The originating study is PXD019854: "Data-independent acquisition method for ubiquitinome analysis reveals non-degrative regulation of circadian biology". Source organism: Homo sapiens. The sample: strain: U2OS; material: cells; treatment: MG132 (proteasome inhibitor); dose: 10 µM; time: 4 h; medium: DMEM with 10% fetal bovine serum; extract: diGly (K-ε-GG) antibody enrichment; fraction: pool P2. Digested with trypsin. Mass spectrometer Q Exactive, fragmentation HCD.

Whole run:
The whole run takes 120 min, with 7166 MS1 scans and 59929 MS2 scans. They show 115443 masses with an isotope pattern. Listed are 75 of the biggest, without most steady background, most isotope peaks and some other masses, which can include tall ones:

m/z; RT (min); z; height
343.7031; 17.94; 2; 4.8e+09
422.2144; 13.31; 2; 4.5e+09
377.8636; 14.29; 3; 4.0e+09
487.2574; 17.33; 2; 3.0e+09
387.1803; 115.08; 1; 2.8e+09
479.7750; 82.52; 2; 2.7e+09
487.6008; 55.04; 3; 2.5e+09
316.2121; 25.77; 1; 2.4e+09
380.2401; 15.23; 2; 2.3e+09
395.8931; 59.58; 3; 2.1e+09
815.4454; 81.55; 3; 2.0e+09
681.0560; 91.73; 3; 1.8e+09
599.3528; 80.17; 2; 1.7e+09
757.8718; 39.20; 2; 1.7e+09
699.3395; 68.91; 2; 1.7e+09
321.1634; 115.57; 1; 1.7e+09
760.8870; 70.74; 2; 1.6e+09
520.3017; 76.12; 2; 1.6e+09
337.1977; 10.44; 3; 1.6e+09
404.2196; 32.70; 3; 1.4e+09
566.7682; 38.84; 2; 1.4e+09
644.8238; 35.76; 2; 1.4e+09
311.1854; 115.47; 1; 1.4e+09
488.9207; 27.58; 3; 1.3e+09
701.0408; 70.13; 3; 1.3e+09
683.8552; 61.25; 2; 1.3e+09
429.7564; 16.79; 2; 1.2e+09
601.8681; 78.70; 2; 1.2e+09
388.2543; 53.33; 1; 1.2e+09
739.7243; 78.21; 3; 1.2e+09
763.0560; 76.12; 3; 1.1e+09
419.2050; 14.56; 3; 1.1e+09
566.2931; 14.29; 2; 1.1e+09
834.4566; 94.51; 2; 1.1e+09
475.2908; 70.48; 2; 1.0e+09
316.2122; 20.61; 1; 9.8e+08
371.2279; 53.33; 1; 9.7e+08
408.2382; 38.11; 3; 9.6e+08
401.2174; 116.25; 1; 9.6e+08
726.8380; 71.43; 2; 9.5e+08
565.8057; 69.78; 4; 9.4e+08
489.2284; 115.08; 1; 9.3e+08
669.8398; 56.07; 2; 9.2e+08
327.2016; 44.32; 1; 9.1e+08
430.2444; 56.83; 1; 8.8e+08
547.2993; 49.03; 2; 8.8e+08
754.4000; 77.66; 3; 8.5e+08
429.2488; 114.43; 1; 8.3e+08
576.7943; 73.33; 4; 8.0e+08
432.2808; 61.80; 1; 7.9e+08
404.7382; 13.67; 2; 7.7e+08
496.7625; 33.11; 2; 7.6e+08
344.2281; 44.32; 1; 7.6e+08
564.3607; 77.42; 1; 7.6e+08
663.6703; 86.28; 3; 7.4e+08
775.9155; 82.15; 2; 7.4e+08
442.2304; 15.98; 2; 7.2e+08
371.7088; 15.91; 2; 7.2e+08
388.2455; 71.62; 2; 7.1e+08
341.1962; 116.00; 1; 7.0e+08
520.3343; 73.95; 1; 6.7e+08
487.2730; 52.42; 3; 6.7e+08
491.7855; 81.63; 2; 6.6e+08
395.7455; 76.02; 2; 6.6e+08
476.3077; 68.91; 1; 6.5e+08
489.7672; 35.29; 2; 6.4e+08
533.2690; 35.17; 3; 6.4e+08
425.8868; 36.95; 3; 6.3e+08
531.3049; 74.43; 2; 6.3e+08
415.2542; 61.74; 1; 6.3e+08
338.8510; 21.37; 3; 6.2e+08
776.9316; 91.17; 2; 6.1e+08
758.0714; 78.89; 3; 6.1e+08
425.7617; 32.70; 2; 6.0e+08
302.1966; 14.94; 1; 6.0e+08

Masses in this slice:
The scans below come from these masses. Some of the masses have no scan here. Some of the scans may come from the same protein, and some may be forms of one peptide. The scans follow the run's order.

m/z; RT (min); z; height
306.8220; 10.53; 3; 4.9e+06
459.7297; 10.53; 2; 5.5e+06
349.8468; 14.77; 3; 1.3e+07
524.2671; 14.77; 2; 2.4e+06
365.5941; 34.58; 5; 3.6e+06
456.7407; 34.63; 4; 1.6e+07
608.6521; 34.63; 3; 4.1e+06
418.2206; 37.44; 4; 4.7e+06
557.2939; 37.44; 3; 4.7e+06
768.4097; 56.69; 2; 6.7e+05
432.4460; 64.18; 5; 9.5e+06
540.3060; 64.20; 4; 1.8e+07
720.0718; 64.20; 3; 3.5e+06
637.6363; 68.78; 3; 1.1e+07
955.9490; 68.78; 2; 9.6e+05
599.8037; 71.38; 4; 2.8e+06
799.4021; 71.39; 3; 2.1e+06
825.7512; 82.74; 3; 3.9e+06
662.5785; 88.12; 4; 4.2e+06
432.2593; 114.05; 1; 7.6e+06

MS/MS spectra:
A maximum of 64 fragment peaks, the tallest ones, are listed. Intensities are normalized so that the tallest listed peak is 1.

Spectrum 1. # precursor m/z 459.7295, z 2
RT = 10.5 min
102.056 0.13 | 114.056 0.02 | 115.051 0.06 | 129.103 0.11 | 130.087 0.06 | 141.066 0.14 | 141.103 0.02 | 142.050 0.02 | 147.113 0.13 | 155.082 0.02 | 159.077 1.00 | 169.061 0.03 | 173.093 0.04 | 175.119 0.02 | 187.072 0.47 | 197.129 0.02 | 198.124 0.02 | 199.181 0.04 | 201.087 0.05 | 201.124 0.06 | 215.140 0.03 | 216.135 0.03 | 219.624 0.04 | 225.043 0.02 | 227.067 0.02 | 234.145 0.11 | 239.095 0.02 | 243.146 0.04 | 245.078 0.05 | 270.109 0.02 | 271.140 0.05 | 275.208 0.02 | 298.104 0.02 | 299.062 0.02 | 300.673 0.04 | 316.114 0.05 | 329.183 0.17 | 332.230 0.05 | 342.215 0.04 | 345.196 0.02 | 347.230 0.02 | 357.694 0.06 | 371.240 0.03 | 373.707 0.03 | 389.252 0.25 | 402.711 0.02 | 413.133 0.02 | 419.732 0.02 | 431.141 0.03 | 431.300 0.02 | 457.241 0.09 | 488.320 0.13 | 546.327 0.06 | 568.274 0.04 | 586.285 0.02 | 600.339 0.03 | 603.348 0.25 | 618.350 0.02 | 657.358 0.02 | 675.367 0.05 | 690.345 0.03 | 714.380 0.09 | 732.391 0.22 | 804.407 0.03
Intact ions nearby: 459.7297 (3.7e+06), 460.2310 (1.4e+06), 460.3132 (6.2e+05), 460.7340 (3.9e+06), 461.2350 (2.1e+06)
Fragment matches: 147.113 is y1, 389.252 is y2, 488.320 is y3, 603.348 is y4, 732.391 is y5, 187.072 is b2, 316.114 is b3, 431.141 is b4, 129.103 is y1-H2O, 130.087 is y1-NH3, 371.240 is y2-H2O, 714.380 is y5-H2O, 357.694 is y5-H2O++, 169.061 is b2-H2O, 298.104 is b3-H2O, 413.133 is b4-H2O, 159.077 is a2, 173.093 is internal-AE-CO, 201.087 is internal-AE, 227.067 is internal-ED-H2O, 245.078 is internal-ED, 342.215 is internal-VK[GG], 457.241 is internal-DVK[GG], 586.285 is internal-EDVK[GG], 102.056 is imm E
Peptide matches:
* DAEDVK[GG]K [99%]
From: Serine/threonine-protein kinase N2 (PKN2, Q16513) (or a close relative)

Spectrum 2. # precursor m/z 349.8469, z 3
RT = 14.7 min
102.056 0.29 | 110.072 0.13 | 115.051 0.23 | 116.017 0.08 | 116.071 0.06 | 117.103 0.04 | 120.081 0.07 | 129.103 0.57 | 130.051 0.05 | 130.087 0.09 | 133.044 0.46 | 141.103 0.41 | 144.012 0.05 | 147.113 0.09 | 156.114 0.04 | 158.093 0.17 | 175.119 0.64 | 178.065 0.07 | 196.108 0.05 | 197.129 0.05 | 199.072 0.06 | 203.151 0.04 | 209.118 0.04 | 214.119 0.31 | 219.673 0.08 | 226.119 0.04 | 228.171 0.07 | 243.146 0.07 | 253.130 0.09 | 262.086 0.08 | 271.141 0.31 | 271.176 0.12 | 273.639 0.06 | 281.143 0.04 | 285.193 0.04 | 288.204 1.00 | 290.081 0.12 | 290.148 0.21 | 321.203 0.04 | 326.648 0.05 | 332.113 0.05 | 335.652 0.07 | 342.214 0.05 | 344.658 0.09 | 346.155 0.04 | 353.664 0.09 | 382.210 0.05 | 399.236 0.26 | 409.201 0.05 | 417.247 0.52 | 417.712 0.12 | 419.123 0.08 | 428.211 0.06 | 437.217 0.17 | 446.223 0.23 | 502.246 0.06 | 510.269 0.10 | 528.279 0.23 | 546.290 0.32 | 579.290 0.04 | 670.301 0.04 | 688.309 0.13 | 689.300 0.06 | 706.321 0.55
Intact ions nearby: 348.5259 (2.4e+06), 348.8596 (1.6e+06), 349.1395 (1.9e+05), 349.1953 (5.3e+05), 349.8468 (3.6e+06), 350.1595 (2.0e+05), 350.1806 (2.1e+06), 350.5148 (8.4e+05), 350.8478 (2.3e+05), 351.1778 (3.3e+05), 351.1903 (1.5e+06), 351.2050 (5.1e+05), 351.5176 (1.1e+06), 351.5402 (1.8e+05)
Fragment matches: 175.119 is y1, 288.204 is y2, 417.247 is y3, 546.290 is y4, 706.321 is y5, 353.664 is y5++, 342.214 is b2, 502.246 is b3, 158.093 is y1-NH3, 271.176 is y2-NH3, 399.236 is y3-H2O, 528.279 is y4-H2O, 688.309 is y5-H2O, 689.300 is y5-NH3, 344.658 is y5-H2O++, 428.211 is b6-H2O++, 262.086 is internal-C[Carbamidomethyl]E-CO, 290.081 is internal-C[Carbamidomethyl]E, 419.123 is internal-C[Carbamidomethyl]EE, 102.056 is imm E, 133.044 is imm C(cam)
Peptide matches:
* VK[GG]C[Carbamidomethyl]EELR [99%]
From: Volume-regulated anion channel subunit LRRC8E (LRRC8E, Q6NSJ5)

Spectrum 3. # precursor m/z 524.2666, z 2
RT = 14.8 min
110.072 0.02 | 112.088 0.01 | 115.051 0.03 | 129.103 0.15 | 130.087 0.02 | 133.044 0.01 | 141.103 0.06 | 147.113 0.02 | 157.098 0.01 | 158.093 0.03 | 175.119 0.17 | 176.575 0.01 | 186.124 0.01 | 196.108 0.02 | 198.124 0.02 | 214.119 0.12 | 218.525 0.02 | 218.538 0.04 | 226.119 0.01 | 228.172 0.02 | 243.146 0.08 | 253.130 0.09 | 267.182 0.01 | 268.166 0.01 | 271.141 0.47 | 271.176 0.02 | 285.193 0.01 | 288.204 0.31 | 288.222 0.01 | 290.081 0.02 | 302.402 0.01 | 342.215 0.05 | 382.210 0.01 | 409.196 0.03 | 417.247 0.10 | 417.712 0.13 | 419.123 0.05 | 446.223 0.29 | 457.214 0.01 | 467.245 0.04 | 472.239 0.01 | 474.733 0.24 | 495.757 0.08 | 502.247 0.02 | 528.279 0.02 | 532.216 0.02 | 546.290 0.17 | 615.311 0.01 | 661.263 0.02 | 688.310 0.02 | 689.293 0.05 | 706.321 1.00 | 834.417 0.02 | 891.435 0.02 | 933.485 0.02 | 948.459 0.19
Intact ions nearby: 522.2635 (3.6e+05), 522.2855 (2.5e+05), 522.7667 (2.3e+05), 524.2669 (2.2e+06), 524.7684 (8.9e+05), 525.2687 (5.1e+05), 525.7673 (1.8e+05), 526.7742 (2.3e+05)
Same neutral mass as scan 2, in a different charge state and at about the same time. The peaks in common include scan 2's b2, b3, y1, y2, y3, y4 and y5.
Fragment matches: 175.119 is y1, 288.204 is y2, 417.247 is y3, 546.290 is y4, 706.321 is y5, 948.459 is y6, 474.733 is y6++, 342.215 is b2, 502.247 is b3, 158.093 is y1-NH3, 271.176 is y2-NH3, 528.279 is y4-H2O, 688.310 is y5-H2O, 689.293 is y5-NH3, 290.081 is internal-C[Carbamidomethyl]E, 419.123 is internal-C[Carbamidomethyl]EE, 532.216 is internal-K[GG]C[Carbamidomethyl]E, 661.263 is internal-K[GG]C[Carbamidomethyl]EE, 112.088 is imm R-NH3, 133.044 is imm C(cam)
Peptide matches:
* VK[GG]C[Carbamidomethyl]EELR [99%]
From: Volume-regulated anion channel subunit LRRC8E (LRRC8E, Q6NSJ5)

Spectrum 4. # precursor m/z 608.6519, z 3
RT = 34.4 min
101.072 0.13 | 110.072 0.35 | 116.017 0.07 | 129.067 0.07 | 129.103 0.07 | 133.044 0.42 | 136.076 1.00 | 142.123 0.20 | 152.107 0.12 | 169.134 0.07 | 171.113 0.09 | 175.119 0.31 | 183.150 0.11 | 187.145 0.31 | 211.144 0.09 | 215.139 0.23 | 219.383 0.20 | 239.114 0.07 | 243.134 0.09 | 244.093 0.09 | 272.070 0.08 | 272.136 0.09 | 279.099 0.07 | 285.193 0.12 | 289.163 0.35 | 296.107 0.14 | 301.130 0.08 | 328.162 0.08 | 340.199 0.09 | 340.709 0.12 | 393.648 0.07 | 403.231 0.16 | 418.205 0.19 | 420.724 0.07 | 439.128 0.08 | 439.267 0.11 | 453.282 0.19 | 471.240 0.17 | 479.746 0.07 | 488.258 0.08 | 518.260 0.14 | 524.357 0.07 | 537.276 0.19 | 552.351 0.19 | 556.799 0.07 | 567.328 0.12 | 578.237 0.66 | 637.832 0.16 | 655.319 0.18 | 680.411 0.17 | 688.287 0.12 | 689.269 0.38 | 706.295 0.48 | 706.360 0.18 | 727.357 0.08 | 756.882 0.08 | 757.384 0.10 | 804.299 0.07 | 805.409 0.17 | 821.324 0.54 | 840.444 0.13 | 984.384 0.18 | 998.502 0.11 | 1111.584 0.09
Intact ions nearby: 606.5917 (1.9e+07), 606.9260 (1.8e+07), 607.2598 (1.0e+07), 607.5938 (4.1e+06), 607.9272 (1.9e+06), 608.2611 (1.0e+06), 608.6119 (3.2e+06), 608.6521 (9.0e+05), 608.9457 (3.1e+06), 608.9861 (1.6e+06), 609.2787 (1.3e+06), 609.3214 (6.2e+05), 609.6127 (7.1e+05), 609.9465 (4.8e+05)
Fragment matches: 175.119 is y1, 403.231 is y3, 518.260 is y4, 655.319 is y5, 328.162 is y5++, 998.502 is y7, 1111.584 is y8, 637.832 is y9++, 706.360 is y10++, 756.882 is y11++, 805.409 is y12++, 537.276 is y12+++, 215.139 is b2, 187.145 is a2, 110.072 is imm H, 136.076 is imm Y, 757.384 is y11++ iso1
Peptide matches:
* LTPTHYLTK[GG]HDVER [99%]
From: Dolichyl-diphosphooligosaccharide--protein glycosyltransferase subunit 2 (RPN2, P04844)

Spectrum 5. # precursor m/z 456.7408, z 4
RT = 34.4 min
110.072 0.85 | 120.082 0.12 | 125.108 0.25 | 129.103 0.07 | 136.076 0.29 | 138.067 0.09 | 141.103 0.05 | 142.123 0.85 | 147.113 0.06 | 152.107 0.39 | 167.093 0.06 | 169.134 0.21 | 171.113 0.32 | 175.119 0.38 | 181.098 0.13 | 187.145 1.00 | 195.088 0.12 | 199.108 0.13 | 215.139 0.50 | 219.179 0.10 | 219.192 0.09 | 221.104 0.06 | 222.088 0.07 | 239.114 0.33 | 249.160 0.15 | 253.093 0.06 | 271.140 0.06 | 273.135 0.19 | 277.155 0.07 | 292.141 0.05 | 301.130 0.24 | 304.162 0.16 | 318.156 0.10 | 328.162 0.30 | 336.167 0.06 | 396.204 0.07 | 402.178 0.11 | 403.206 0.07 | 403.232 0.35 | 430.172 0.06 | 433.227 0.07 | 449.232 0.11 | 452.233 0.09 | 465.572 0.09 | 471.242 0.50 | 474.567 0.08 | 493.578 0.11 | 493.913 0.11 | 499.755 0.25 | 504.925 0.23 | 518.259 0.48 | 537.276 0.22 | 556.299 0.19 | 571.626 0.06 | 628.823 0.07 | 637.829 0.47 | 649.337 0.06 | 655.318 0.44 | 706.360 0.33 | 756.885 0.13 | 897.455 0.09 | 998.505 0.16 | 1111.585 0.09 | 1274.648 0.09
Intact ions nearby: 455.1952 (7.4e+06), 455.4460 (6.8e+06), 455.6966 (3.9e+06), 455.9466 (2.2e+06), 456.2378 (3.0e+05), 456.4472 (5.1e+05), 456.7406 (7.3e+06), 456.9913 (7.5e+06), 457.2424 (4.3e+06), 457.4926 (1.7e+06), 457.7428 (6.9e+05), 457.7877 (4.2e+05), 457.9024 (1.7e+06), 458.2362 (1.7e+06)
Same neutral mass as scan 4, in a different charge state and at about the same time. Recurring here: scan 4's y5, y5++, y7, y8, y9++, y10++, y11++ and y12+++.
Fragment matches: 175.119 is y1, 304.162 is y2, 403.232 is y3, 518.259 is y4, 655.318 is y5, 328.162 is y5++, 897.455 is y6, 449.232 is y6++, 998.505 is y7, 499.755 is y7++, 1111.585 is y8, 556.299 is y8++, 1274.648 is y9, 637.829 is y9++, 706.360 is y10++, 471.242 is y10+++, 756.885 is y11++, 504.925 is y11+++, 537.276 is y12+++, 403.206 is y12++++, 215.139 is b2, 628.823 is y9-H2O++, 187.145 is a2, 171.113 is internal-TP-CO, 181.098 is internal-TP-H2O, 199.108 is internal-TP, 221.104 is internal-TH-H2O, 239.114 is internal-TH, 249.160 is internal-YL-CO, 253.093 is internal-HD, 273.135 is internal-HY-CO, 277.155 is internal-YL, 301.130 is internal-HY, 318.156 is internal-PTH-H2O, 336.167 is internal-PTH, 402.178 is internal-THY, 110.072 is imm H, 136.076 is imm Y
Peptide matches:
* LTPTHYLTK[GG]HDVER [99%]
From: Dolichyl-diphosphooligosaccharide--protein glycosyltransferase subunit 2 (RPN2, P04844)

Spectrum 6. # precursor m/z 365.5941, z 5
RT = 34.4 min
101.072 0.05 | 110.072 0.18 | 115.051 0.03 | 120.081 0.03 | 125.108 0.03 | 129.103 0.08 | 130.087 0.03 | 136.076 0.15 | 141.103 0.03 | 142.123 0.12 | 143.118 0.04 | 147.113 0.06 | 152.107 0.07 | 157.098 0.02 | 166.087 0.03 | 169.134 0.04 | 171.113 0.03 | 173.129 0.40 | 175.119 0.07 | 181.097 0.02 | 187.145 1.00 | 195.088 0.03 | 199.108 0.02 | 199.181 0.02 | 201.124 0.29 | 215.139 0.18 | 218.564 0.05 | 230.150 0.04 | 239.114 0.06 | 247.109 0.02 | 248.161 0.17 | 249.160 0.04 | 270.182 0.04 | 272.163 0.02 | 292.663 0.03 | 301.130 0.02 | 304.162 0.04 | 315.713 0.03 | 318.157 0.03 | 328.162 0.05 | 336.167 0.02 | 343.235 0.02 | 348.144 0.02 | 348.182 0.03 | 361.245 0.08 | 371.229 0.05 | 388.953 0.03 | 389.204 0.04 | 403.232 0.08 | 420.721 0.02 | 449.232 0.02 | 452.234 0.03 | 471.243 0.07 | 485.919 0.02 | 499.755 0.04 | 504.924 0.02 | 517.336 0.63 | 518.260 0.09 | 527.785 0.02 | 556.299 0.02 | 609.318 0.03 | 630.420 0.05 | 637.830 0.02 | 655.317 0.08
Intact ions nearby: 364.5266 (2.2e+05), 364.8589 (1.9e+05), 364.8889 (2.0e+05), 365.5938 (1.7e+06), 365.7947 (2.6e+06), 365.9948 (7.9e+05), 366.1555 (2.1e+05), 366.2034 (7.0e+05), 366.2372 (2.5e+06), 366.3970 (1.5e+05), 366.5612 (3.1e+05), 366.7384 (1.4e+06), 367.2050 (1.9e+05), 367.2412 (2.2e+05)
Same neutral mass as scan 5, at another charge and at about the same time. Recurring here: that scan's y5, y5++, y6++, y7++, y8++, y9++, y10+++ and y11+++.
Fragment matches: 175.119 is y1, 304.162 is y2, 403.232 is y3, 518.260 is y4, 655.317 is y5, 328.162 is y5++, 449.232 is y6++, 499.755 is y7++, 556.299 is y8++, 637.830 is y9++, 471.243 is y10+++, 504.924 is y11+++, 215.139 is b2, 348.182 is b6-H2O++, 187.145 is a2, 171.113 is internal-TP-CO, 181.097 is internal-TP-H2O, 199.108 is internal-TP, 239.114 is internal-TH, 301.130 is internal-HY, 318.157 is internal-PTH-H2O, 336.167 is internal-PTH, 110.072 is imm H, 136.076 is imm Y
Peptide matches:
* LTPTHYLTK[GG]HDVER [99%]
From: Dolichyl-diphosphooligosaccharide--protein glycosyltransferase subunit 2 (RPN2, P04844)

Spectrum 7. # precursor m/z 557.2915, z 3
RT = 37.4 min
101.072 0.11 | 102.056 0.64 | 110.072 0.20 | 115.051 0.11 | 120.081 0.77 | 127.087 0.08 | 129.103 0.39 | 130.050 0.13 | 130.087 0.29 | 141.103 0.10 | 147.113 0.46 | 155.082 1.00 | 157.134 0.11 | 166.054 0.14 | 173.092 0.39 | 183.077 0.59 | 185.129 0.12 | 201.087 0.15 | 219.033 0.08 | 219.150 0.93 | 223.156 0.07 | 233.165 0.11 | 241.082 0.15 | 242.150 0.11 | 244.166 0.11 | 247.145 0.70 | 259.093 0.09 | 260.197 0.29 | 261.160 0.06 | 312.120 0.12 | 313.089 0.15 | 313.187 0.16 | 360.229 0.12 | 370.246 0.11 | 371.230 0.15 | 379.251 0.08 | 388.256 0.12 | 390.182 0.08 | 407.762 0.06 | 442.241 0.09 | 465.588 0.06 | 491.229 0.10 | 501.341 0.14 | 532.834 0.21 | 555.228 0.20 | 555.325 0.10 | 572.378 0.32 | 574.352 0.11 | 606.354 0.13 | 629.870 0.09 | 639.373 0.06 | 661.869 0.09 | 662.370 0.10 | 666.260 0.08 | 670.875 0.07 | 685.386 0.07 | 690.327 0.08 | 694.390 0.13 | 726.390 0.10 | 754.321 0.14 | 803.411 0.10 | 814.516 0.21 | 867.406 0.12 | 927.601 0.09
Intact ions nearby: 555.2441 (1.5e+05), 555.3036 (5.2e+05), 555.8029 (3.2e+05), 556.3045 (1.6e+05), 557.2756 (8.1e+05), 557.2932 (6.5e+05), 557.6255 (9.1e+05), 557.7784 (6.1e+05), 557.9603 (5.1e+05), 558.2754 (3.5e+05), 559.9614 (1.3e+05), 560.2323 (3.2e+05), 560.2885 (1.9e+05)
Fragment matches: 147.113 is y1, 260.197 is y2, 388.256 is y3, 501.341 is y4, 572.378 is y5, 814.516 is y6, 407.762 is y6++, 927.601 is y7, 532.834 is y8++, 606.354 is y9++, 670.875 is y10++, 201.087 is b2, 129.103 is y1-H2O, 130.087 is y1-NH3, 370.246 is y3-H2O, 371.230 is y3-NH3, 574.352 is y9-CH4SO++, 661.869 is y10-H2O++, 726.390 is y11-H2O++, 183.077 is b2-H2O, 312.120 is b3-H2O, 102.056 is a1, 173.092 is a2, 313.187 is internal-AIQ, 555.325 is internal-K[GG]AIQ, 101.072 is imm Q, 110.072 is imm H, 662.370 is y10-H2O++ iso1
Peptide matches:
* EAEEM[Oxidation]HIK[GG]AIQIK [99%]
From: Amyloid protein-binding protein 2 (APPBP2, Q92624)

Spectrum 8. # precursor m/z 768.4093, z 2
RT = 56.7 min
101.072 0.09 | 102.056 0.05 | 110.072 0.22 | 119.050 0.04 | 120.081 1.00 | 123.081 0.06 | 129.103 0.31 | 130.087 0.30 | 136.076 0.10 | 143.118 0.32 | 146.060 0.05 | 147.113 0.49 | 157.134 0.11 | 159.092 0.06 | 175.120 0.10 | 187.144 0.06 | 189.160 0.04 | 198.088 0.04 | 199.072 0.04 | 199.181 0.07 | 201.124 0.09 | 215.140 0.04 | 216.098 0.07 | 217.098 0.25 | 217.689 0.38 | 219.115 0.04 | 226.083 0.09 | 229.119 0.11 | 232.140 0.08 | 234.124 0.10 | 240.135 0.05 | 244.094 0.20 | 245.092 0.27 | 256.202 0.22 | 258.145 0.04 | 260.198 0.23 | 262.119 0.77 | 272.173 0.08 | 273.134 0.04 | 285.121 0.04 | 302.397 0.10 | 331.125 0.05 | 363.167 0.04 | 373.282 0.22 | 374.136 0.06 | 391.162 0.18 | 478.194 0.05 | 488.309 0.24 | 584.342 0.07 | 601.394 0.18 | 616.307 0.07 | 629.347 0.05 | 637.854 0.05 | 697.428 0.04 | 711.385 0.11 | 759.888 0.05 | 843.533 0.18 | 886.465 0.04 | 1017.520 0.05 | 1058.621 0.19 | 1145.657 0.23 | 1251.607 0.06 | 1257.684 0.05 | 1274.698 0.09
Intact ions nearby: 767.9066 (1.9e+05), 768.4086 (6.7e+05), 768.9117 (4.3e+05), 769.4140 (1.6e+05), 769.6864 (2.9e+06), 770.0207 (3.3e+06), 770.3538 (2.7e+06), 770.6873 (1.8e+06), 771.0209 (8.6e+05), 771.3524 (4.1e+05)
Fragment matches: 147.113 is y1, 260.198 is y2, 373.282 is y3, 488.309 is y4, 601.394 is y5, 843.533 is y6, 1058.621 is y8, 1145.657 is y9, 1274.698 is y10, 637.854 is y10++, 262.119 is b2, 391.162 is b3, 478.194 is b4, 129.103 is y1-H2O, 130.087 is y1-NH3, 1257.684 is y10-NH3, 245.092 is b2-NH3, 374.136 is b3-NH3, 234.124 is a2, 363.167 is a3, 759.888 is precursor-NH3++, 198.088 is internal-SQ-H2O, 201.124 is internal-LD-CO, 216.098 is internal-SQ, 226.083 is internal-NE-H2O, 229.119 is internal-LD, 244.094 is internal-NE, 331.125 is internal-NES, 584.342 is internal-K[GG]LDL, 101.072 is imm Q, 102.056 is imm E, 120.081 is imm F
Peptide matches:
* FNESSQK[GG]LDLLK [99%]
From: Serine/threonine-protein kinase N2 (PKN2, Q16513)

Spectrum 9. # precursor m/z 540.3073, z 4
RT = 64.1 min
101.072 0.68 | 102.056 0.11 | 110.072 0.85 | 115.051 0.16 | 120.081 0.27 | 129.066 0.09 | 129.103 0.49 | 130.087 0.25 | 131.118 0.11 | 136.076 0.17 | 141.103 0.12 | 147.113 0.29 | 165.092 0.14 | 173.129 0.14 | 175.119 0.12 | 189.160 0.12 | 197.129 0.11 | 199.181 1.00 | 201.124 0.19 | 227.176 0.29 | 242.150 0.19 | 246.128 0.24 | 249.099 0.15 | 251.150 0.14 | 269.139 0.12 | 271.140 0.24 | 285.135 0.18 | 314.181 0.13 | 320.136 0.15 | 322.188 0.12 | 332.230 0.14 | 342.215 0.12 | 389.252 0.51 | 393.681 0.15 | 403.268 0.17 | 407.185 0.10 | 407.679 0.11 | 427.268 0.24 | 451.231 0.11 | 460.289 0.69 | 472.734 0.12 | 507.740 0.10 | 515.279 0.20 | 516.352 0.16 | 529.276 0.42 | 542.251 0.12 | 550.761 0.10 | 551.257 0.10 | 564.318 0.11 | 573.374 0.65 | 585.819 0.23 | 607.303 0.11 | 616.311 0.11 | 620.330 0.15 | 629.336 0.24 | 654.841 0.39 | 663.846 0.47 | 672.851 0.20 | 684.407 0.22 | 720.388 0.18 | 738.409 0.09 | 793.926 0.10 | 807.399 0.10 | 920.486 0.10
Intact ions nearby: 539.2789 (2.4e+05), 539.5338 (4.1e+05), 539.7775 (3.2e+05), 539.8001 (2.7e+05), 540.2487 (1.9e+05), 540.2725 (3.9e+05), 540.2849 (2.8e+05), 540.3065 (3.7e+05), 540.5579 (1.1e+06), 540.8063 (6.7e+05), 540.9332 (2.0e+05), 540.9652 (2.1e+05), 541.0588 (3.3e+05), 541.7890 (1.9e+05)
Fragment matches: 147.113 is y1, 389.252 is y2, 460.289 is y3, 573.374 is y4, 227.176 is b2, 807.399 is b7, 920.486 is b8, 529.276 is b9++, 585.819 is b10++, 629.336 is b11++, 672.851 is b12++, 129.103 is y1-H2O, 130.087 is y1-NH3, 684.407 is y5-NH3, 620.330 is b11-H2O++, 663.846 is b12-H2O++, 720.388 is b13-H2O++, 199.181 is a2, 173.129 is internal-LS-CO, 201.124 is internal-LS, 242.150 is internal-LQ, 251.150 is internal-LH, 314.181 is internal-AK[GG], 427.268 is internal-LAK[GG], 101.072 is imm Q, 102.056 is imm E, 110.072 is imm H
Peptide matches:
* LLQEAHDLHLSSLQLAK[GG]K [99%]
From: Amyloid protein-binding protein 2 (APPBP2, Q92624)

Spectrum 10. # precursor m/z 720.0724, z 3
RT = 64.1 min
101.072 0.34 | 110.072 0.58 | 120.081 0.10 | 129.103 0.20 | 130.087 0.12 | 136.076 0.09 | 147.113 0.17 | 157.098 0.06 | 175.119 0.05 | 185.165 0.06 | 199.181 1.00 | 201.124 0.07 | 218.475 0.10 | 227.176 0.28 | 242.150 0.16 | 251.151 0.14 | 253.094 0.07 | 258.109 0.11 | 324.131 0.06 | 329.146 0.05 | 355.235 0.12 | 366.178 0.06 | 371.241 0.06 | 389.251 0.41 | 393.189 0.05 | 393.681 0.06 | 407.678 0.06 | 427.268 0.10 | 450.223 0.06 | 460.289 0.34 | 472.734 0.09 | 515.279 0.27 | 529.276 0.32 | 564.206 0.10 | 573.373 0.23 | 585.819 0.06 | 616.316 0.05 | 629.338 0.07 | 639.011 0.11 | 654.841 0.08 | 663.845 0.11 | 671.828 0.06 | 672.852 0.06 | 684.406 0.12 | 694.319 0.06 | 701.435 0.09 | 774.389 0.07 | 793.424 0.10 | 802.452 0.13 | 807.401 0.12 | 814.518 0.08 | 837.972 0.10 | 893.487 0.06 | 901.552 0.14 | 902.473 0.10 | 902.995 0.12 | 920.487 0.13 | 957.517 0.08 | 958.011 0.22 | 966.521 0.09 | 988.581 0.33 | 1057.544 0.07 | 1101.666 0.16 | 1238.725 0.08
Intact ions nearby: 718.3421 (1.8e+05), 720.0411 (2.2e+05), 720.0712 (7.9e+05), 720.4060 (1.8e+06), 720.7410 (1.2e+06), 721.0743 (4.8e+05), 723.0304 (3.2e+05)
Same neutral mass as scan 9, in a different charge state and at about the same time. Recurring here: that scan's b9++, b10++, b11++, b12++, y1, y2, y3 and y4.
Fragment matches: 147.113 is y1, 389.251 is y2, 460.289 is y3, 573.373 is y4, 701.435 is y5, 814.518 is y6, 901.552 is y7, 988.581 is y8, 1101.666 is y9, 1238.725 is y10, 802.452 is y13++, 837.972 is y14++, 966.521 is y16++, 227.176 is b2, 355.235 is b3, 807.401 is b7, 920.487 is b8, 1057.544 is b9, 529.276 is b9++, 585.819 is b10++, 629.338 is b11++, 672.852 is b12++, 793.424 is b14++, 129.103 is y1-H2O, 130.087 is y1-NH3, 371.241 is y2-H2O, 684.406 is y5-NH3, 893.487 is y15-H2O++, 957.517 is y16-H2O++, 958.011 is y16-NH3++, 663.845 is b12-H2O++, 199.181 is a2, 201.124 is internal-LS, 242.150 is internal-LQ, 251.151 is internal-LH, 253.094 is internal-HD, 258.109 is internal-QE, 324.131 is internal-AHD, 329.146 is internal-QEA, 366.178 is internal-HDL, 427.268 is internal-LAK[GG], 101.072 is imm Q, 110.072 is imm H
Peptide matches:
* LLQEAHDLHLSSLQLAK[GG]K [99%]
From: Amyloid protein-binding protein 2 (APPBP2, Q92624)

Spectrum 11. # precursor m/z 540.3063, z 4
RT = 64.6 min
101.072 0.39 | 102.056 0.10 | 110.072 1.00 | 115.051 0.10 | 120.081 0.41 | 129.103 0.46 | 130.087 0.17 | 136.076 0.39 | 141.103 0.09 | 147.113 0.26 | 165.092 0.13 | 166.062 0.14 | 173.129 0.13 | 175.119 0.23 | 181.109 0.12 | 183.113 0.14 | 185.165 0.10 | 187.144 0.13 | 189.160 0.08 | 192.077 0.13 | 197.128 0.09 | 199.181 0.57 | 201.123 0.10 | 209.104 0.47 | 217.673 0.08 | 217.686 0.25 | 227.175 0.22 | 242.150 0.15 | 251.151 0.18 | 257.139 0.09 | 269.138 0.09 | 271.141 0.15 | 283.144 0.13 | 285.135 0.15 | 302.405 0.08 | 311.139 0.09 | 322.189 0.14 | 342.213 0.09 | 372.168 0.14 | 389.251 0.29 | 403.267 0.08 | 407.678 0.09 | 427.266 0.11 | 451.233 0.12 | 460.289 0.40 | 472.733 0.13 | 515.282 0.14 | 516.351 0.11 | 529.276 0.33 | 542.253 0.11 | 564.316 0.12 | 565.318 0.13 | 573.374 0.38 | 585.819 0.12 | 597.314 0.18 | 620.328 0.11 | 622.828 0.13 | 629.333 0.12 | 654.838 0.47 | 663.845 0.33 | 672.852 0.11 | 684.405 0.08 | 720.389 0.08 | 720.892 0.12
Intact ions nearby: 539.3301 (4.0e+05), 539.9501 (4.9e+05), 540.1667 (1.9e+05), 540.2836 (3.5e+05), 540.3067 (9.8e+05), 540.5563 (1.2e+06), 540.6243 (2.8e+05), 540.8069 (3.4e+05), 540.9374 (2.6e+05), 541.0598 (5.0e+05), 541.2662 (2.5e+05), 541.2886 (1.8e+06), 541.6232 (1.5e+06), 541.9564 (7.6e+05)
Same neutral mass as scan 10, at another charge and at about the same time. The peaks in common include scan 10's b9++, b10++, b11++, b12++, y1, y2, y3 and y4.
Fragment matches: 147.113 is y1, 389.251 is y2, 460.289 is y3, 573.374 is y4, 227.175 is b2, 529.276 is b9++, 585.819 is b10++, 629.333 is b11++, 672.852 is b12++, 129.103 is y1-H2O, 130.087 is y1-NH3, 684.405 is y5-NH3, 620.328 is b11-H2O++, 663.845 is b12-H2O++, 720.389 is b13-H2O++, 199.181 is a2, 427.266 is internal-LAK[GG], 101.072 is imm Q, 102.056 is imm E, 110.072 is imm H, 720.892 is b13-H2O++ iso1
Peptide matches:
* LLQEAHDLHLSSLQLAK[GG]K [99%]
From: Amyloid protein-binding protein 2 (APPBP2, Q92624)

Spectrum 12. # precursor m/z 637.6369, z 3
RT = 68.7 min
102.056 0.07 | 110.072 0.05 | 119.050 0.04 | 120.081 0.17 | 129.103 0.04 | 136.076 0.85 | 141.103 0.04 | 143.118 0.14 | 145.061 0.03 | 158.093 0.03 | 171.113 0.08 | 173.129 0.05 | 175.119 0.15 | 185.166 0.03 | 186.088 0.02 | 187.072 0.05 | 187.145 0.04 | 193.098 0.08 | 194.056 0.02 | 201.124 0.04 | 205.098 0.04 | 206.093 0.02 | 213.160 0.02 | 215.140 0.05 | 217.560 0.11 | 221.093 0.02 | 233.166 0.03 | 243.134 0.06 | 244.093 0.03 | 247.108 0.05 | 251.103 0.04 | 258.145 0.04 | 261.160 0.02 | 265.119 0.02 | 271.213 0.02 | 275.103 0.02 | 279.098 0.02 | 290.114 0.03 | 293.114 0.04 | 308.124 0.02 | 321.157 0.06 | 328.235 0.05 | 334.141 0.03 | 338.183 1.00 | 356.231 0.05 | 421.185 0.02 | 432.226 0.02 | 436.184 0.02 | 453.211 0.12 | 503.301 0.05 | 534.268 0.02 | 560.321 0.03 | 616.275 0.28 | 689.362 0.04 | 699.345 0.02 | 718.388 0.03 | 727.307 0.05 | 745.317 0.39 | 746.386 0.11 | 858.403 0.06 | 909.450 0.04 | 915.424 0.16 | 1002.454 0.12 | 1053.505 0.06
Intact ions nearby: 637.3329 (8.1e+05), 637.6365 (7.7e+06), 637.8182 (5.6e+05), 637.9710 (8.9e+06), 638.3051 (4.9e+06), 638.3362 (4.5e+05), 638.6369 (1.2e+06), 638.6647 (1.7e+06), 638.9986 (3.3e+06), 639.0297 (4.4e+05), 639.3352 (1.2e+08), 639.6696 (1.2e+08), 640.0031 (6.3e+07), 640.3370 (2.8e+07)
Fragment matches: 175.119 is y1, 338.183 is y2, 453.211 is y3, 616.275 is y4, 745.317 is y5, 858.403 is y6, 915.424 is y7, 1002.454 is y8, 356.231 is b2, 503.301 is b3, 560.321 is b4, 689.362 is b5, 746.386 is b6, 909.450 is b7, 1053.505 is b9, 158.093 is y1-NH3, 321.157 is y2-NH3, 436.184 is y3-NH3, 727.307 is y5-H2O, 328.235 is a2, 718.388 is a6, 143.118 is internal-GL-CO, 145.061 is internal-SG, 171.113 is internal-GL, 187.072 is internal-GE, 193.098 is internal-GY-CO, 205.098 is internal-FG, 215.140 is internal-LE-CO, 221.093 is internal-GY, 233.166 is internal-LF-CO, 243.134 is internal-LE, 244.093 is internal-GEG, 251.103 is internal-YS, 258.145 is internal-SGL, 261.160 is internal-LF, 265.119 is internal-EY-CO, 275.103 is internal-EY-H2O, 279.098 is internal-YD, 290.114 is internal-GYS-H2O, 293.114 is internal-EY, 308.124 is internal-GYS, 334.141 is internal-FGE, 102.056 is imm E, 120.081 is imm F, 136.076 is imm Y
Peptide matches:
* K[GG]LFGEGYSGLEYDYR [99%]
From: Amyloid protein-binding protein 2 (APPBP2, Q92624)

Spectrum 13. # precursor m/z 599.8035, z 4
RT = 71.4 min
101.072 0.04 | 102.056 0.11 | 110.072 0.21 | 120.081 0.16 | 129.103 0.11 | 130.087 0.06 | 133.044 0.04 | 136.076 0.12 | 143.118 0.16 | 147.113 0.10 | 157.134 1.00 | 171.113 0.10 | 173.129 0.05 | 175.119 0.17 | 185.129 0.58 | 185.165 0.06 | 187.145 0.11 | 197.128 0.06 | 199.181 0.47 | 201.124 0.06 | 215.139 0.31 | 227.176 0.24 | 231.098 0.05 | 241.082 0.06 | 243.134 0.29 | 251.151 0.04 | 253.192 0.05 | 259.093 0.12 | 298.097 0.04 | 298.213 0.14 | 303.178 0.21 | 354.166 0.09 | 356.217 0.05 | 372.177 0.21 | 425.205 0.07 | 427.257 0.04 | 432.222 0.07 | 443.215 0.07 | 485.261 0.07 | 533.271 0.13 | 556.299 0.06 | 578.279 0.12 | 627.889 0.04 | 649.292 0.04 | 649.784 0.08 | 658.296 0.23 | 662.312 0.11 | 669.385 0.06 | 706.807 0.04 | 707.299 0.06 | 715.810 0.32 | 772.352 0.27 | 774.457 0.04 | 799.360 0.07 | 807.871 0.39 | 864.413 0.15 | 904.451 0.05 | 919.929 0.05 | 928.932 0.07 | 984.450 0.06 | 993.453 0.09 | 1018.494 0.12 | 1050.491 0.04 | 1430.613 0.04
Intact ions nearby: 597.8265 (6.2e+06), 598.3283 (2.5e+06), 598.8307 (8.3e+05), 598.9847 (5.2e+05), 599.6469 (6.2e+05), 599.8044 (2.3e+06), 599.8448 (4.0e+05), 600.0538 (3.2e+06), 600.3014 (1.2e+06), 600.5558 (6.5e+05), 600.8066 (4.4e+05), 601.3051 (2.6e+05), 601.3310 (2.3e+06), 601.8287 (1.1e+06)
Fragment matches: 175.119 is y1, 303.178 is y2, 432.222 is y3, 533.271 is y4, 662.312 is y5, 904.451 is y6, 1018.494 is y7, 578.279 is y8++, 658.296 is y9++, 1430.613 is y10, 715.810 is y10++, 772.352 is y11++, 807.871 is y12++, 864.413 is y13++, 928.932 is y14++, 993.453 is y15++, 185.129 is b2, 298.213 is b3, 669.385 is b6, 649.292 is y9-H2O++, 649.784 is y9-NH3++, 706.807 is y10-H2O++, 707.299 is y10-NH3++, 799.360 is y12-NH3++, 919.929 is y14-H2O++, 984.450 is y15-H2O++, 157.134 is a2, 199.181 is internal-LI-CO, 215.139 is internal-LE-CO, 227.176 is internal-LI, 231.098 is internal-ET, 241.082 is internal-EE-H2O, 243.134 is internal-LE, 259.093 is internal-EE, 298.097 is internal-C[Carbamidomethyl]H, 354.166 is internal-LEE-H2O, 356.217 is internal-ILE, 372.177 is internal-LEE, 427.257 is internal-EIAI, 443.215 is internal-EEIA, 485.261 is internal-ILEE, 101.072 is imm Q, 102.056 is imm E, 110.072 is imm H, 133.044 is imm C(cam)
Peptide matches:
* ALILEEIAIDC[Carbamidomethyl]HNK[GG]ETEQR [99%]
From: Amyloid protein-binding protein 2 (APPBP2, Q92624)

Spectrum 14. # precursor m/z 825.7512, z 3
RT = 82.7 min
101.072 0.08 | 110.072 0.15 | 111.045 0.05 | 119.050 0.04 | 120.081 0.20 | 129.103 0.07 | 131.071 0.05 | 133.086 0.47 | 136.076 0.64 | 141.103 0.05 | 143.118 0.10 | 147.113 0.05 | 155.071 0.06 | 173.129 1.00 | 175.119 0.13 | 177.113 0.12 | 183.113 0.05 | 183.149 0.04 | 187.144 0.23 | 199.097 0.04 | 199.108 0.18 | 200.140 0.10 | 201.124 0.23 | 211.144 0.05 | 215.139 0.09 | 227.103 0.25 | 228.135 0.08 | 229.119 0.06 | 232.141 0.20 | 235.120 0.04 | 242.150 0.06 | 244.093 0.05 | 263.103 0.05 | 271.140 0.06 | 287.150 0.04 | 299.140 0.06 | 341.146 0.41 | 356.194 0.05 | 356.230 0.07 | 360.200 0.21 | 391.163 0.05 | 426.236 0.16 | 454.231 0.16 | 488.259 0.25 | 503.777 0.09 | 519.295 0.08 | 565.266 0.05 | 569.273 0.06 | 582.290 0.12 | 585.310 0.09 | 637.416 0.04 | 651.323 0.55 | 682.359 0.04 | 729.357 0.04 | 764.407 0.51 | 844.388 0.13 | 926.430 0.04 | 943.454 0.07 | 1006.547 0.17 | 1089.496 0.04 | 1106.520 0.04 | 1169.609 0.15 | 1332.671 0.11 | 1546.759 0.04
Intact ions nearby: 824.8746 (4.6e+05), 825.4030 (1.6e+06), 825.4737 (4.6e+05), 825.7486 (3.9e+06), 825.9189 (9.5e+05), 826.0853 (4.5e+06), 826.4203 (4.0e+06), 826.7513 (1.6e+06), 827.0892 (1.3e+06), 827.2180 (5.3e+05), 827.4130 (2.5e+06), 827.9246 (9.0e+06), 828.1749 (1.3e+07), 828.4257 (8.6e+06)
Fragment matches: 175.119 is y1, 232.141 is y2, 360.200 is y3, 488.259 is y4, 651.323 is y5, 764.407 is y6, 1006.547 is y7, 503.777 is y7++, 1169.609 is y8, 585.310 is y8++, 1332.671 is y9, 1546.759 is y11, 201.124 is b2, 183.113 is b2-H2O, 173.129 is a2, 183.149 is internal-LP-CO, 199.108 is internal-PE-CO, 200.140 is internal-NI-CO, 211.144 is internal-LP, 227.103 is internal-PE, 228.135 is internal-NI, 242.150 is internal-IQ, 244.093 is internal-EN, 263.103 is internal-FD, 341.146 is internal-PEN, 356.194 is internal-NIQ, 356.230 is internal-K[GG]L, 391.163 is internal-QFD, 454.231 is internal-LPEN, 519.295 is internal-YK[GG]L, 569.273 is internal-YYK[GG], 582.290 is internal-PENIQ, 682.359 is internal-YYK[GG]L, 729.357 is internal-PENIQF, 101.072 is imm Q, 120.081 is imm F, 136.076 is imm Y
Peptide matches:
* SLPENIQFDVYYK[GG]LYQQGR [99%]
From: Amyloid protein-binding protein 2 (APPBP2, Q92624)

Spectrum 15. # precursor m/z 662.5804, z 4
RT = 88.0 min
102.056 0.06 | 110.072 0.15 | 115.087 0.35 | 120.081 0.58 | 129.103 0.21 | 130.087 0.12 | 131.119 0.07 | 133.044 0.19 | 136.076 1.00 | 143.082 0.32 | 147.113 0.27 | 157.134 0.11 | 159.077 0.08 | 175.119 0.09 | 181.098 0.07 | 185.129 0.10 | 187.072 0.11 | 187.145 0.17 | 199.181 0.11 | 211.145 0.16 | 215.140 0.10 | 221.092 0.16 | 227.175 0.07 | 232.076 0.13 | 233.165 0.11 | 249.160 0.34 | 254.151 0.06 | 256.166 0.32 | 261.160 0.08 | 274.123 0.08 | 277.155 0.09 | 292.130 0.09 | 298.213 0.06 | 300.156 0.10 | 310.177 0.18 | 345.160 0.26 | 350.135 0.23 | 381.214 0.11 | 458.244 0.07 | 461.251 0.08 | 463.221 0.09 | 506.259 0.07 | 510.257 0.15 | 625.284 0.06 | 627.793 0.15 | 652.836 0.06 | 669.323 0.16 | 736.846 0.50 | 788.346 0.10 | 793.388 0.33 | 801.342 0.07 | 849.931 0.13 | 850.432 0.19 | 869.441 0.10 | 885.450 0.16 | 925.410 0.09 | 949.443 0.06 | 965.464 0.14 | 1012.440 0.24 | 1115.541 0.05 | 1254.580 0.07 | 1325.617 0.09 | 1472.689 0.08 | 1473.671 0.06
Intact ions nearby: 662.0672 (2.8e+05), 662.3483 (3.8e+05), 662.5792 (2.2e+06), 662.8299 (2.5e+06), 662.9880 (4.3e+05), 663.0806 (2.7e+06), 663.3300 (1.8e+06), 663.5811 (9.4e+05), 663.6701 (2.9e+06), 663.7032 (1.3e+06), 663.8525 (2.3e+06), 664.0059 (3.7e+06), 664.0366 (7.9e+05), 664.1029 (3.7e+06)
Fragment matches: 147.113 is y1, 310.177 is y2, 381.214 is y3, 510.257 is y4, 625.284 is y5, 788.346 is y6, 925.410 is y7, 1012.440 is y8, 1254.580 is y9, 627.793 is y9++, 1325.617 is y10, 1472.689 is y11, 736.846 is y11++, 793.388 is y12++, 849.931 is y13++, 885.450 is y14++, 965.464 is y15++, 143.082 is b2, 256.166 is b3, 949.443 is b9, 129.103 is y1-H2O, 130.087 is y1-NH3, 458.244 is b5-H2O, 115.087 is a2, 157.134 is internal-AL-CO, 159.077 is internal-GE-CO, 185.129 is internal-AL, 187.072 is internal-GE, 199.181 is internal-LL-CO, 221.092 is internal-YG, 227.175 is internal-LL, 232.076 is internal-C[Carbamidomethyl]A, 233.165 is internal-LF-CO, 249.160 is internal-LY-CO, 261.160 is internal-LF, 274.123 is internal-LC[Carbamidomethyl], 277.155 is internal-LY, 298.213 is internal-ALL, 300.156 is internal-GEL, 345.160 is internal-LC[Carbamidomethyl]A, 350.135 is internal-YGE, 461.251 is internal-FAK[GG], 463.221 is internal-LYGE, 102.056 is imm E, 110.072 is imm H, 120.081 is imm F, 133.044 is imm C(cam), 136.076 is imm Y, 850.432 is y13++ iso1
Peptide matches:
* AALYGELC[Carbamidomethyl]ALLFAK[GG]SHYDEAYK [99%]
From: Amyloid protein-binding protein 2 (APPBP2, Q92624)

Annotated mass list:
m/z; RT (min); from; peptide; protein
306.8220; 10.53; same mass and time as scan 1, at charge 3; DAEDVK[GG]K; PKN2 (or a close relative)
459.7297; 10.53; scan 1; DAEDVK[GG]K; PKN2 (or a close relative)
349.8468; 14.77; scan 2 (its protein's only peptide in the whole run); VK[GG]C[Carbamidomethyl]EELR; LRRC8E (rests on one peptide)
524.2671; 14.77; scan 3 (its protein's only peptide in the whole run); VK[GG]C[Carbamidomethyl]EELR; LRRC8E (rests on one peptide)
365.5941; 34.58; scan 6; LTPTHYLTK[GG]HDVER; RPN2
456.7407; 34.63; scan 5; LTPTHYLTK[GG]HDVER; RPN2
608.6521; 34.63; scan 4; LTPTHYLTK[GG]HDVER; RPN2
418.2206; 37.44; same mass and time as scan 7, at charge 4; EAEEM[Oxidation]HIK[GG]AIQIK; APPBP2
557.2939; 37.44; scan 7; EAEEM[Oxidation]HIK[GG]AIQIK; APPBP2
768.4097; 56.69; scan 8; FNESSQK[GG]LDLLK; PKN2
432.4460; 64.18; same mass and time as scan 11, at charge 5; LLQEAHDLHLSSLQLAK[GG]K; APPBP2
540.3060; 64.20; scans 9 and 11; LLQEAHDLHLSSLQLAK[GG]K; APPBP2
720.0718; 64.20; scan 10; LLQEAHDLHLSSLQLAK[GG]K; APPBP2
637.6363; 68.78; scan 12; K[GG]LFGEGYSGLEYDYR; APPBP2
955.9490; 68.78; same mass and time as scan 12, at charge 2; K[GG]LFGEGYSGLEYDYR; APPBP2
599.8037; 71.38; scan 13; ALILEEIAIDC[Carbamidomethyl]HNK[GG]ETEQR; APPBP2
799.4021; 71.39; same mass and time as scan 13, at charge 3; ALILEEIAIDC[Carbamidomethyl]HNK[GG]ETEQR; APPBP2
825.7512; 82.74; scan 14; SLPENIQFDVYYK[GG]LYQQGR; APPBP2
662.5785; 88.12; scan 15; AALYGELC[Carbamidomethyl]ALLFAK[GG]SHYDEAYK; APPBP2
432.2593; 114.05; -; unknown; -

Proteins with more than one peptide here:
- Scans 1 and 8: 2 peptides of Serine/threonine-protein kinase N2 (PKN2, Q16513). These scans cover residues 261-272 and 906-912 of its 984 residues. 1 of the peptides could also come from a close relative.
- Scans 7, 9, 10, 11, 12, 13, 14 and 15: 6 peptides of Amyloid protein-binding protein 2 (APPBP2, Q92624). These scans cover residues 34-52, 206-227, 383-419, 447-459 and 504-518 of its 585 residues.